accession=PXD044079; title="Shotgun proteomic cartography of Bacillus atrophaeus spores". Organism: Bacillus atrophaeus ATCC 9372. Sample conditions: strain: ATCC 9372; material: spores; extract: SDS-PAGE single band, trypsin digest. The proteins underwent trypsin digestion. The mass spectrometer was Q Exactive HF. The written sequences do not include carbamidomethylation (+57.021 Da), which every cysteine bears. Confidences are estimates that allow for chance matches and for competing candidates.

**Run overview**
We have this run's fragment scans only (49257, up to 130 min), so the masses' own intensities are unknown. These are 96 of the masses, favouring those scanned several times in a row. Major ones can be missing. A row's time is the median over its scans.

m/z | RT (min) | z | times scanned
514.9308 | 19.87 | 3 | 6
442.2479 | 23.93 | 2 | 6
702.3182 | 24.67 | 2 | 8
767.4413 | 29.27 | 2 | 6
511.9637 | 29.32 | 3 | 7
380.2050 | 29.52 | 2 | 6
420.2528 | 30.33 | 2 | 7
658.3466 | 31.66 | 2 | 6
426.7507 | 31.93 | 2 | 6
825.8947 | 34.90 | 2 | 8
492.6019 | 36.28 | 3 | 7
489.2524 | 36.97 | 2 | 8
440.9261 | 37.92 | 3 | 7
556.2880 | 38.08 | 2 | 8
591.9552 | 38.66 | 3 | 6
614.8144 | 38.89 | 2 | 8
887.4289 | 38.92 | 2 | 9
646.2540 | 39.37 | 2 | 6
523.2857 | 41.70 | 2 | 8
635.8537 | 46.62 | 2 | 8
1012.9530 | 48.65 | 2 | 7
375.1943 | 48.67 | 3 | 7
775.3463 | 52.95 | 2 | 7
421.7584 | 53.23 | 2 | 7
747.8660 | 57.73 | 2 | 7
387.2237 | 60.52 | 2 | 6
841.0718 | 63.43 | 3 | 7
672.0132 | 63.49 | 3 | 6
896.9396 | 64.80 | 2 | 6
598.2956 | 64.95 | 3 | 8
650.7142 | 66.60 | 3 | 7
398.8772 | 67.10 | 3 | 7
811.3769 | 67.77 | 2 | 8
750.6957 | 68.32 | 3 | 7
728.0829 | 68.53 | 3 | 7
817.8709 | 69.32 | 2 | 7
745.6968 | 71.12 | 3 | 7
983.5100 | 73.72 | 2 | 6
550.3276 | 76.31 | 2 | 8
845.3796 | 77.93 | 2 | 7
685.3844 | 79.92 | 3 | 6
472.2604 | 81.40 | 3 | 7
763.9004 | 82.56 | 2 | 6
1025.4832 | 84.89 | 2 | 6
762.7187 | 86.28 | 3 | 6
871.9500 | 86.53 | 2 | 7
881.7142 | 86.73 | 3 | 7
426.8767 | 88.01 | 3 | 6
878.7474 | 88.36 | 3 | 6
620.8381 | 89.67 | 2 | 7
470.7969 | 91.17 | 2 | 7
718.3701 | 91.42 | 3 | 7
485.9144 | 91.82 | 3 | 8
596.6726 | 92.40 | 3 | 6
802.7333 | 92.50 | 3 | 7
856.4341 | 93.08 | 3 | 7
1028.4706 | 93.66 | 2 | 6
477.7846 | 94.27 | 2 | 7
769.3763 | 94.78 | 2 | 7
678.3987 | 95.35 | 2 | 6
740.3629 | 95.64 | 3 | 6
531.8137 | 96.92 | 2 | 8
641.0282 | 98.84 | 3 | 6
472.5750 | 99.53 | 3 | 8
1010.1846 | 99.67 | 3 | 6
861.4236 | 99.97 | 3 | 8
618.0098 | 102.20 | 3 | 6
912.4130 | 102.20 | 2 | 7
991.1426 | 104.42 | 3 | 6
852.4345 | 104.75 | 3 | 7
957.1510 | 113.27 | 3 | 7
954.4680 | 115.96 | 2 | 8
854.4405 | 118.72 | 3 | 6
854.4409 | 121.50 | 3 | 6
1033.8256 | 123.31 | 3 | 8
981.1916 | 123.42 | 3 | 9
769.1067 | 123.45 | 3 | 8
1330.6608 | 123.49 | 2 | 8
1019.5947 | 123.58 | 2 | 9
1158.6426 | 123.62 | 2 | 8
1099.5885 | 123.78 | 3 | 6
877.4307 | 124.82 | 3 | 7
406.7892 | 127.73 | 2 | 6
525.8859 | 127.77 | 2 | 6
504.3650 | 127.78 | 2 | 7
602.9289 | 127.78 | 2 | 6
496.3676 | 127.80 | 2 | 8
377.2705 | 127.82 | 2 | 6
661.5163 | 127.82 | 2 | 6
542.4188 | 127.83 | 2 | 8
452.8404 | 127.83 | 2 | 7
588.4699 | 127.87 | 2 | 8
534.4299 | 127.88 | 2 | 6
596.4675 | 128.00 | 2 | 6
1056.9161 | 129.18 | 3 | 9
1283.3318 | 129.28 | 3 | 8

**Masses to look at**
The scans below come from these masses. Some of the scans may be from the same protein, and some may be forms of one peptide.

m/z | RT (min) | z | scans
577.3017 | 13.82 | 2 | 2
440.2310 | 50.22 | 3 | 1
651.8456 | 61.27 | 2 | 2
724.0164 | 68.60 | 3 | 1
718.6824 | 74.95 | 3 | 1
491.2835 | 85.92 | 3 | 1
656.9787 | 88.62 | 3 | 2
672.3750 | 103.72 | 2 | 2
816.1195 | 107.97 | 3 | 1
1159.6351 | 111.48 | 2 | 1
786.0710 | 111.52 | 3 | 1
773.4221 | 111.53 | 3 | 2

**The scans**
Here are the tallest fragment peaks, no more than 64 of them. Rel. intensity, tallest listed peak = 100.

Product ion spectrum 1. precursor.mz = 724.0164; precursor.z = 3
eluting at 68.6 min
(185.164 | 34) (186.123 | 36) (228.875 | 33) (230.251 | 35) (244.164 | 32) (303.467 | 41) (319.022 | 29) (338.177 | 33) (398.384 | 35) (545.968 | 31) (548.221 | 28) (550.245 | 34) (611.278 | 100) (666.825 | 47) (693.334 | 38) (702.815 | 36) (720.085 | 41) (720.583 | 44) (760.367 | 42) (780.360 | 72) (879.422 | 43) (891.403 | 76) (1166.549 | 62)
Candidate: GKAQPDYMLGTEVSM(+15.99)YHVK
Reliability: fairly high
What each peak is: 891.403 b8 | 780.360 y6 | 1166.549 y10 | 879.422 y7 | 760.367 b7 | 693.334 y5 | 186.123 b2

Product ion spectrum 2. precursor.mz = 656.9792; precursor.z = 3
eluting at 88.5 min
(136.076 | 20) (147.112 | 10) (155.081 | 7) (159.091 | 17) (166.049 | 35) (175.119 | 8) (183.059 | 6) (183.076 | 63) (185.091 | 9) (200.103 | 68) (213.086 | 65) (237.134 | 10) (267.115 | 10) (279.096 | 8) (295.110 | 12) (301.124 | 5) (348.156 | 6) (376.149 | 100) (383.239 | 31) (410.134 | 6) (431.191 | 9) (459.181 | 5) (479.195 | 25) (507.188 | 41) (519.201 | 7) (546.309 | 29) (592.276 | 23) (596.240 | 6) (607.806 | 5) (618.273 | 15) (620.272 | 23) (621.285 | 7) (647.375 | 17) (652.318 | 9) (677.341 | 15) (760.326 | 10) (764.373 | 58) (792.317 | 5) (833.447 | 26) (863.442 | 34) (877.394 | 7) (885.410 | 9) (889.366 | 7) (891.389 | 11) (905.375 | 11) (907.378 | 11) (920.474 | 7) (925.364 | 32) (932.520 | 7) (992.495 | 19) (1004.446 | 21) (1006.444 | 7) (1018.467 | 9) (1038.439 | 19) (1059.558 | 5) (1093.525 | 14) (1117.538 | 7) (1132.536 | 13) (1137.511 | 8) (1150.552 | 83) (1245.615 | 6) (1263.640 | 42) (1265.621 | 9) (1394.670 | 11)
Candidate: AQPDYMLGTEVSMYHVK
Reliability: high
What each peak is: 376.149 internal PDY | 1150.552 y10 | 200.103 b2 | 213.086 internal PD | 183.076 b2-17 | 764.373 y6 | 1263.640 y11 | 507.188 internal PDYM | 863.442 y7 | 383.239 y3 | 620.272 internal PDYML | 136.076 imm Y | 677.341 y5 | 1093.525 y9 | 1132.536 y10-18 | 295.110 internal YM | 1394.670 y12 | 267.115 internal YM-28 | 237.134 internal HV | 147.112 y1 | 185.091 internal PD-28 | 885.410 y15(2+) | 279.096 internal DY | 519.201 internal SMYH | 410.134 internal DYM | 1245.615 y11-18
Probable second peptide in the scan: SGNAHEVDDIVWTTAGGIK (3+, m/z 657.33): 596.240 b6 | 833.447 y8 | 925.364 b9 | 932.520 y9 | 1038.439 b10 | 1137.511 b11

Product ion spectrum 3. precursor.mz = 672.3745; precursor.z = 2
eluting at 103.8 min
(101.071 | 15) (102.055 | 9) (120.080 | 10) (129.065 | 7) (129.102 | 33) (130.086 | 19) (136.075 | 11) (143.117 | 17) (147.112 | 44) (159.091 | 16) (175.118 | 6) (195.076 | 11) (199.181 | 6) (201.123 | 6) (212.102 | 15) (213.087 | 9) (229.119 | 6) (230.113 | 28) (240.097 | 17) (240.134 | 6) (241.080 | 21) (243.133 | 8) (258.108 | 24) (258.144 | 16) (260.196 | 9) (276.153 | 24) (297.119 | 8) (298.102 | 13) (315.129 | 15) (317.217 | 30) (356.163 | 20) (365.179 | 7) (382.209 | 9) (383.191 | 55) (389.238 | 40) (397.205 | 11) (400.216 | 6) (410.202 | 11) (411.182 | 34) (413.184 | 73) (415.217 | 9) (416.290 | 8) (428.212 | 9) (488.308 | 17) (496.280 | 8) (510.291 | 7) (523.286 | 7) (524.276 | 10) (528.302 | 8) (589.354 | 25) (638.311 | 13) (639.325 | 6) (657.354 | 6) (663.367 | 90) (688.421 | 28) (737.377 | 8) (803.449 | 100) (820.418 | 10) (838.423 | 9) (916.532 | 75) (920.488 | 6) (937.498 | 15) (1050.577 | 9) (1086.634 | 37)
Candidate: QEGLIDVTVLEK
Reliability: high
What each peak is: 803.449 y7 | 663.367 precursor-18(2+) | 916.532 y8 | 147.112 y1 | 389.238 y3 | 1086.634 y10 | 411.182 b4-17 | 129.102 y1-18 | 688.421 y6 | 230.113 a2 | 589.354 y5 | 276.153 y2 | 258.108 b2 | 241.080 b2-17 | 130.086 y1-17 | 240.097 b2-18 | 488.308 y4 | 258.144 y2-18 | 315.129 b3 | 101.071 a1 | 937.498 b9-18 | 298.102 b3-17 | 638.311 b6-18 | 410.202 b4-18 | 415.217 internal DVTV | 102.055 imm E | 838.423 b8-18 | 428.212 b4 | 1050.577 b10-18 | 243.133 internal LE | 297.119 b3-18 | 737.377 b7-18 | 523.286 b5-18 | 201.123 internal VT | 400.216 a4 | 229.119 internal ID

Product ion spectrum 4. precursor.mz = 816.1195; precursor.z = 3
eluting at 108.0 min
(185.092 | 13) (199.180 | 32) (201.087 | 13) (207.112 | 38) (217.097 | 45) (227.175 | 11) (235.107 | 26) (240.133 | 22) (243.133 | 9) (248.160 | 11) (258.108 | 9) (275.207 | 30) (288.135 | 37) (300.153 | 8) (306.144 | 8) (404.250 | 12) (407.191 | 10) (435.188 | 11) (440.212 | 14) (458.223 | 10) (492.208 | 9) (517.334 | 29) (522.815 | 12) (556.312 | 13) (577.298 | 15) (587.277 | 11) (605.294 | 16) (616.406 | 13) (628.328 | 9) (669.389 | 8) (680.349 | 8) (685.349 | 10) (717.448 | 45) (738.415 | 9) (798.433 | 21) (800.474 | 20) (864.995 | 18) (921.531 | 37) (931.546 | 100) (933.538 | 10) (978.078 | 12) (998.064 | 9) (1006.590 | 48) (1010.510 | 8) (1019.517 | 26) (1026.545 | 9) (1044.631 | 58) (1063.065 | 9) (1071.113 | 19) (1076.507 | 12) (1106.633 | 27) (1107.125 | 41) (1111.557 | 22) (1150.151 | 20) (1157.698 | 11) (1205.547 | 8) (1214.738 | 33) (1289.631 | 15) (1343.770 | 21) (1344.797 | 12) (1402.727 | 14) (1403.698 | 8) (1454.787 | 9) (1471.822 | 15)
Candidate: FSAEGIIEKQEGLIDVTVLEKK
Reliability: high
What each peak is: 931.546 y8 | 1044.631 y9 | 1006.590 y18(2+) | 717.448 y6 | 217.097 b2-18 | 1107.125 y20(2+) M+1 | 207.112 a2 | 288.135 b3-18 | 921.531 y16(2+) | 1214.738 y11 | 199.180 internal II-28 | 275.207 y2 | 517.334 y4 | 1106.633 y20(2+) | 235.107 b2 | 1343.770 y12 | 800.474 y14(2+) | 1150.151 y21(2+) | 1071.113 y19(2+) | 864.995 y15(2+) | 605.294 b6 | 577.298 a6 | 1289.631 b12 | 1471.822 y13 | 1402.727 b13 | 616.406 y5 | 201.087 internal AE | 404.250 y3 | 978.078 y17(2+) | 522.815 y9(2+) | 587.277 b6-18 | 227.175 internal II | 435.188 b4 | 1157.698 y10 | 407.191 a4 | 998.064 y18-17(2+) | 243.133 internal IE | 258.108 internal QE | 1454.787 y13-17 | 492.208 b5 | 300.153 internal EGI | 306.144 b3

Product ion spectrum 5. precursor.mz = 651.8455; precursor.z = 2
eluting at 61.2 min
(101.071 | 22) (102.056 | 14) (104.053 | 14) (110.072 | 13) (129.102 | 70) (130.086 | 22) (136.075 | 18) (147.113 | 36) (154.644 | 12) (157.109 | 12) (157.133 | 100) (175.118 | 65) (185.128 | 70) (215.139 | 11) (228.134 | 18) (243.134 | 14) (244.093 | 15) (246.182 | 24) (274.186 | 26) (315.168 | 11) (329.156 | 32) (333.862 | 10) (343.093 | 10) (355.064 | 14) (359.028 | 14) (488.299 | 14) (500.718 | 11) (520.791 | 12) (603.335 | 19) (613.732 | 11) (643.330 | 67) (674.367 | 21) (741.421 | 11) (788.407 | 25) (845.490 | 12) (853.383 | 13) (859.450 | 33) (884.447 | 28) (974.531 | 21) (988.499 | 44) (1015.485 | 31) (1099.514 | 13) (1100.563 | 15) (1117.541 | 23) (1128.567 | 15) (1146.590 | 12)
Candidate: RGDEEVVVMIR
Reliability: high
What each peak is: 643.330 precursor-17(2+) | 175.118 y1 | 329.156 b3 | 1015.485 b9 | 884.447 b8 | 974.531 y8 | 1128.567 b10 | 104.053 imm M | 102.056 imm E | 157.109 y1-18 | 845.490 y7

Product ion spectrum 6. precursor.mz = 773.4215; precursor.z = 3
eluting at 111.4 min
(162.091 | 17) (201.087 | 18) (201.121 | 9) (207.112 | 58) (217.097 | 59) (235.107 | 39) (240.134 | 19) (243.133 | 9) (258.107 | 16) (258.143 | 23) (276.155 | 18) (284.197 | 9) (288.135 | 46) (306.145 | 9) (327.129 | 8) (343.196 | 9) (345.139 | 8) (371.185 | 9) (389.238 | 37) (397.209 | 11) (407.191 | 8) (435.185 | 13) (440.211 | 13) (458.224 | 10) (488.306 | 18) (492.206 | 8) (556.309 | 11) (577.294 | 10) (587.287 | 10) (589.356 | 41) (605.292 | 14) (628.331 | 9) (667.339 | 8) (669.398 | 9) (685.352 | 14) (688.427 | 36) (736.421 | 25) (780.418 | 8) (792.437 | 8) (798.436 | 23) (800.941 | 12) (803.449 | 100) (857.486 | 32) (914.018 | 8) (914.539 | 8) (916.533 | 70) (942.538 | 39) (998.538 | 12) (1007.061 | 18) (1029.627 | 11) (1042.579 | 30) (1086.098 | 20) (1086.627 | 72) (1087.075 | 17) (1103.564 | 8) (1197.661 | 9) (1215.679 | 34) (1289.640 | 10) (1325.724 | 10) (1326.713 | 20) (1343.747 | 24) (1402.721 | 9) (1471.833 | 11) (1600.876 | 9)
Compared with scan 4, the neutral mass is about 128.09 Da lighter. Recurring here: that scan's b2, b3, b4, b5, b6, b12 and b13. Shifted by that mass: scan 4's y3 to 276.155 (y2 here), y4 to 389.238 (y3 here), y5 to 488.306 (y4 here), y6 to 589.356 (y5 here), y8 to 803.449 (y7 here).
Candidate: FSAEGIIEKQEGLIDVTVLEK
Reliability: high
What each peak is: 803.449 y7 | 1086.627 y10 | 916.533 y8 | 217.097 b2-18 | 207.112 a2 | 288.135 b3-18 | 589.356 y5 | 235.107 b2 | 942.538 y17(2+) | 389.238 y3 | 688.427 y6 | 1215.679 y11 | 857.486 y15(2+) | 1042.579 y19(2+) | 736.421 y13(2+) | 1343.747 y12 | 258.143 y2-18 | 1326.713 y12-17 | 1086.098 y20(2+) | 1007.061 y18(2+) | 488.306 y4 | 276.155 y2 | 201.087 internal AE | 258.107 internal QE | 605.292 b6 | 435.185 b4 | 998.538 y18-17(2+) | 800.941 y14(2+) | 1029.627 y9 | 1471.833 y13 | 577.294 a6 | 587.287 b6-18 | 1289.640 b12 | 1325.724 y12-18 | 306.145 b3 | 1197.661 y11-18 | 1600.876 y14 | 1402.721 b13 | 284.197 internal GII | 201.121 internal VT | 243.133 internal IE | 407.191 a4 | 792.437 y14-17(2+) | 345.139 internal SAEG | 492.206 b5 | 1103.564 b10 | 914.018 y16(2+)

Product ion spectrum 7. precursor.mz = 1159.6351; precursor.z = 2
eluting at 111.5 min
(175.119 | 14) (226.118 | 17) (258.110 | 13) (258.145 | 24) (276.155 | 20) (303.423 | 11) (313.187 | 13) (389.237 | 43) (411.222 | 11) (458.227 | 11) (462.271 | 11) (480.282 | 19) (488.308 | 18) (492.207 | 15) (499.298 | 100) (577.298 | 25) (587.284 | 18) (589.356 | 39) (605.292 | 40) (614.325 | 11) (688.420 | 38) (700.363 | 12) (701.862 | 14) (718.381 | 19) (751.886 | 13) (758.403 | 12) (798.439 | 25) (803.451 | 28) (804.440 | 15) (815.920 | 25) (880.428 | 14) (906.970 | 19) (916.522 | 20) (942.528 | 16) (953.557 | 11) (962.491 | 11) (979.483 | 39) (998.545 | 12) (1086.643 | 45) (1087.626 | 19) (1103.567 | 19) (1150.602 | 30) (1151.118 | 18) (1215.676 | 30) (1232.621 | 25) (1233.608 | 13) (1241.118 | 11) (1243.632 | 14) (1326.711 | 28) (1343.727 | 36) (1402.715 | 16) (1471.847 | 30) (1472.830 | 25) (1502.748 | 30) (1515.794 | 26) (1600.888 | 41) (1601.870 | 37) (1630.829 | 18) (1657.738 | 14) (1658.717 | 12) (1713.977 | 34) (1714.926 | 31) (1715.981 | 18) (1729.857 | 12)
The same neutral mass as scan 6, in a different charge state and at about the same time. Recurring here: scan 6's y7, y8, y10, y11, y12, y13, y14 and y17(2+).
Candidate: FSAEGIIEKQEGLIDVTVLEK
Reliability: fairly high
What each peak is: 1086.643 y10 | 389.237 y3 | 1600.888 y14 | 605.292 b6 | 589.356 y5 | 688.420 y6 | 1343.727 y12 | 1713.977 y15 | 1471.847 y13 | 1150.602 precursor-18(2+) | 1215.676 y11 | 1326.711 y12-17 | 803.451 y7 | 1515.794 b14 | 1232.621 b11 | 577.298 a6 | 815.920 b15(2+) | 258.145 y2-18 | 916.522 y8 | 276.155 y2 | 1103.567 b10 | 906.970 b17-18(2+) | 718.381 b7 | 1151.118 precursor-17(2+) | 587.284 b6-18 | 1630.829 b15 | 488.308 y4 | 942.528 y17(2+) | 1402.715 b13 | 492.207 b5 | 701.862 b13(2+) | 258.110 internal QE | 700.363 b7-18 | 758.403 b14(2+) | 998.545 y18-17(2+)

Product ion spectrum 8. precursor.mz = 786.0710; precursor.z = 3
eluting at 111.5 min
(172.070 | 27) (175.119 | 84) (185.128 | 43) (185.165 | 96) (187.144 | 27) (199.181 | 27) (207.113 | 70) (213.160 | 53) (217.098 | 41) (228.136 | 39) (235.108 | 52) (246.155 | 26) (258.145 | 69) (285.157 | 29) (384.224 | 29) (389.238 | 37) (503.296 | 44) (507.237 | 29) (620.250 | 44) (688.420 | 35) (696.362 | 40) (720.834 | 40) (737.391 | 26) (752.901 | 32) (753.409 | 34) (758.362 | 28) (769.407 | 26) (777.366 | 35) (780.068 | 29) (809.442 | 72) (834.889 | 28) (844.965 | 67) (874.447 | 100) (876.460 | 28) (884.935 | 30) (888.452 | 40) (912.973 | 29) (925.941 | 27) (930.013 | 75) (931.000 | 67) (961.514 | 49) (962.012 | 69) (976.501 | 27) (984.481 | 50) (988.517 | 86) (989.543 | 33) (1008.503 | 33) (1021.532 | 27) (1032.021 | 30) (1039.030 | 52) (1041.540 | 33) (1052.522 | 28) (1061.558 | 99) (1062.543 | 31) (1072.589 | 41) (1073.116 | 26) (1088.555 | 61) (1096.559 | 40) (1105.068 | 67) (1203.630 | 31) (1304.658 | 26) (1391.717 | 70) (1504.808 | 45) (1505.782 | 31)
Candidate: FSAEGIIEKQEGLIDVTVLEK and a calcium ion in place of two protons (+37.947 Da), position not fixed by the fragments
Reliability: low
What each peak is: 1061.558 y19(2+) | 207.113 a2 | 962.012 y17(2+) M+1 | 258.145 y2-18 | 1105.068 y20(2+) | 235.108 b2 | 984.481 b18(2+) | 961.514 y17(2+) | 217.098 b2-18 | 1096.559 b20-18(2+) | 720.834 b13(2+) | 389.238 y3 | 688.420 y6 | 777.366 b14(2+) | 1032.021 b19-18(2+) | 780.068 precursor-18(3+) | 507.237 b9(2+) | 876.460 y15(2+) | 834.889 b15(2+) | 925.941 b17-18(2+)

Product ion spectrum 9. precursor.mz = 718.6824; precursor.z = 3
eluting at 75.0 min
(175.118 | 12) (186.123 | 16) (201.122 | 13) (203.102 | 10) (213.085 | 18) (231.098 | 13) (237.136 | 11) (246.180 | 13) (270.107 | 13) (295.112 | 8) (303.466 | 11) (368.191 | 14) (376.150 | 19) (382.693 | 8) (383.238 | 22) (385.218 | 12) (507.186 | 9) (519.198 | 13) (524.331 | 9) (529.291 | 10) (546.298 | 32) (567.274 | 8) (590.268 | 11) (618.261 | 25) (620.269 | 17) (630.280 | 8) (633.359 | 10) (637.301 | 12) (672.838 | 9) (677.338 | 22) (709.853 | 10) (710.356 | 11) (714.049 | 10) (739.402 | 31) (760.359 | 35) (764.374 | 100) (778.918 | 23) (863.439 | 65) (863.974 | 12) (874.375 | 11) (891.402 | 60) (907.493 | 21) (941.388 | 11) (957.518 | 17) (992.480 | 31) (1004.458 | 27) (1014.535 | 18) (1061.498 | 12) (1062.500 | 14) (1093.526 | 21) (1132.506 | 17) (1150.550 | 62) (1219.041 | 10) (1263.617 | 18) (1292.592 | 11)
Relative to scan 1, this peptide measures about 16.00 Da lighter. Recurring here: that scan's b2, b7 and b8. Moved by the same mass: scan 1's y5 to 677.338, y6 to 764.374, y7 to 863.439, y10 to 1150.550.
Candidate: GKAQPDYMLGTEVSMYHVK
Reliability: high
What each peak is: 764.374 y6 | 863.439 y7 | 1150.550 y10 | 891.402 b8 | 760.359 b7 | 546.298 y4 | 992.480 y8 | 1004.458 b18(2+) | 677.338 y5 | 383.238 y3 | 1093.526 y9 | 376.150 internal PDY | 213.085 internal PD | 1263.617 y11 | 620.269 internal PDYML | 186.123 b2 | 1062.500 b10 M+1 | 368.191 b4-17 | 231.098 internal TE | 246.180 y2 | 519.198 internal SMYH | 385.218 b4 | 1061.498 b10 | 637.301 b12-18(2+) | 874.375 b8-17 | 203.102 internal TE-28 | 507.186 internal PDYM | 567.274 y10-17(2+) | 382.693 y6(2+) | 295.112 internal YM

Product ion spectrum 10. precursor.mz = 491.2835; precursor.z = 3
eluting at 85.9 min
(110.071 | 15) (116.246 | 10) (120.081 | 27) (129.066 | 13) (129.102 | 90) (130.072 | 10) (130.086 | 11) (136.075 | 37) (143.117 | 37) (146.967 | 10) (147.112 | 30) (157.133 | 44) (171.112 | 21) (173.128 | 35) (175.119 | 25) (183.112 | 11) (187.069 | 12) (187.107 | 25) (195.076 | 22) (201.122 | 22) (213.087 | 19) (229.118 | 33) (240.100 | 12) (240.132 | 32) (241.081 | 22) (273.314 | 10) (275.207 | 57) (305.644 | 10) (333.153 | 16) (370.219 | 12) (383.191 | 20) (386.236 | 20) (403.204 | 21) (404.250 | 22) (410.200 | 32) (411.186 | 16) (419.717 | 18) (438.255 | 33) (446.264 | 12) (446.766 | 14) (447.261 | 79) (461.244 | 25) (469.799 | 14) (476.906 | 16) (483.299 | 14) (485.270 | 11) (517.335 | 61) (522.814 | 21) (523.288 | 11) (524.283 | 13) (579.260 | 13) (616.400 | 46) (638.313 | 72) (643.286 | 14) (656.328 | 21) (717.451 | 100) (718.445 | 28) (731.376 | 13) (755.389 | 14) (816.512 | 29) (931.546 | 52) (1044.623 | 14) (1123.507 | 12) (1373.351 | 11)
Against scan 3, this peptide measures about 128.09 Da heavier. Shared peaks include that scan's y1. Moved by the same mass: that scan's y2 to 404.250 (y3 here), y3 to 517.335 (y4 here), y4 to 616.400 (y5 here), y5 to 717.451 (y6 here), y6 to 816.512 (y7 here).
Candidate: QEGLIDVTVLEKK
Reliability: high
What each peak is: 717.451 y6 | 129.102 y1-18 | 638.313 b6-18 | 517.335 y4 | 275.207 y2 | 931.546 y8 | 616.400 y5 | 143.117 internal GL-28 | 173.128 internal VT-28 | 229.118 internal ID | 410.200 b4-18 | 147.112 y1 | 816.512 y7 | 404.250 y3 | 241.081 b2-17 | 201.122 internal VT | 522.814 y9(2+) | 171.112 internal GL | 656.328 b6 | 386.236 y3-18 | 411.186 b4-17 | 1044.623 y9 | 755.389 b7 | 187.069 internal EG | 240.100 b2-18 | 523.288 b5-18 | 130.086 y1-17 | 183.112 internal VT-18

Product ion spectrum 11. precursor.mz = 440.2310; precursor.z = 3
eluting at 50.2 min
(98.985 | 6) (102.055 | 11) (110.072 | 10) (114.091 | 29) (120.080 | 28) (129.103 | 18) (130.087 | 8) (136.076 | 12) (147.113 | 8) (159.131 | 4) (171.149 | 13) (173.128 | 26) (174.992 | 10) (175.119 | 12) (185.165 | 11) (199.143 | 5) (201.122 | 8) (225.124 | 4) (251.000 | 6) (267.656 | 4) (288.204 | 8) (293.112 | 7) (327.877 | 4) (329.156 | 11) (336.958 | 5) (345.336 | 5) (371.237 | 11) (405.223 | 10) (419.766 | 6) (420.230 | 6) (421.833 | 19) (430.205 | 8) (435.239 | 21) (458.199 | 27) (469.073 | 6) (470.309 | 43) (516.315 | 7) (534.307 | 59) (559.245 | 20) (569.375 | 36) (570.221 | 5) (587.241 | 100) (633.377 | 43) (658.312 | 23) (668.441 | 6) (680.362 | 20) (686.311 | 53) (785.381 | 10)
Candidate: RGDEEVVVM(+15.99)IR
Reliability: high
What each peak is: 587.241 b5 | 534.307 y4 | 686.311 b6 | 470.309 y4-64 | 633.377 y5 | 569.375 y5-64 | 458.199 b4 | 658.312 a6 | 435.239 y3 | 559.245 a5 | 171.149 internal VV-28 | 175.119 y1 | 102.055 imm E | 371.237 y3-64 | 329.156 b3 | 785.381 b7 | 288.204 y2 | 430.205 a4 | 668.441 y6-64 | 199.143 internal VV | 570.221 b5-17 | 267.656 y4(2+)

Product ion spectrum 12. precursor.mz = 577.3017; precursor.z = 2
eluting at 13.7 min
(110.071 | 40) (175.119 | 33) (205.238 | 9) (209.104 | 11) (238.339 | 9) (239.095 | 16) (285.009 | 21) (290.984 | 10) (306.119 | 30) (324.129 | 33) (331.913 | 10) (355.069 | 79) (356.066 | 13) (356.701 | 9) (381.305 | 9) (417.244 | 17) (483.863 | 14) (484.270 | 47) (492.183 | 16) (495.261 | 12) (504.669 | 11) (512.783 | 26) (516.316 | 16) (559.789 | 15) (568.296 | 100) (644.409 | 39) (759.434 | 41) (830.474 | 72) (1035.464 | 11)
Candidate: EGHADKVIER
Reliability: high
What each peak is: 568.296 precursor-18(2+) | 830.474 y7 | 484.270 y8(2+) | 759.434 y6 | 110.071 imm H | 644.409 y5 | 175.119 y1 | 324.129 b3 | 306.119 b3-18 | 512.783 y9(2+) | 417.244 y3 | 492.183 b5-18 | 516.316 y4 | 209.104 internal HA

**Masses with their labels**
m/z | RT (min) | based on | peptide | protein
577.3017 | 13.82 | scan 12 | EGHADKVIER | Monooxygenase (A0ABN3Z619)
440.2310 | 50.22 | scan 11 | RGDEEVVVM(+15.99)IR | Monooxygenase (A0ABN3Z619)
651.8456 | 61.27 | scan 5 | RGDEEVVVMIR | Monooxygenase (A0ABN3Z619)
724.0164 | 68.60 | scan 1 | GKAQPDYMLGTEVSM(+15.99)YHVK | Monooxygenase (A0ABN3Z619)
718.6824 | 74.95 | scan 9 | GKAQPDYMLGTEVSMYHVK | Monooxygenase (A0ABN3Z619)
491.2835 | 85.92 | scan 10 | QEGLIDVTVLEKK | Monooxygenase (A0ABN3Z619)
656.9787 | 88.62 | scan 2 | AQPDYMLGTEVSMYHVK | Monooxygenase (A0ABN3Z619)
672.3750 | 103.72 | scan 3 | QEGLIDVTVLEK | Monooxygenase (A0ABN3Z619)
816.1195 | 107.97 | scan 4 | FSAEGIIEKQEGLIDVTVLEKK | Monooxygenase (A0ABN3Z619)
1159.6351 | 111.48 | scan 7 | FSAEGIIEKQEGLIDVTVLEK | Monooxygenase (A0ABN3Z619)
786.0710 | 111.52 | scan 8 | FSAEGIIEKQEGLIDVTVLEK plus a calcium ion in place of two protons (+37.947 Da), site not determined (only a guess) | Monooxygenase (A0ABN3Z619), if the peptide is right
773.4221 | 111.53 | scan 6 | FSAEGIIEKQEGLIDVTVLEK | Monooxygenase (A0ABN3Z619)

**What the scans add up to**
- Scans 1, 2, 3, 4, 5, 6, 7, 9, 10, 11 and 12: 8 peptides of Monooxygenase (BATR1942_01160, A0ABN3Z619). These scans cover residues 12-43, 46-56 and 81-99 of its 107 residues. Scan 8 may belong here too.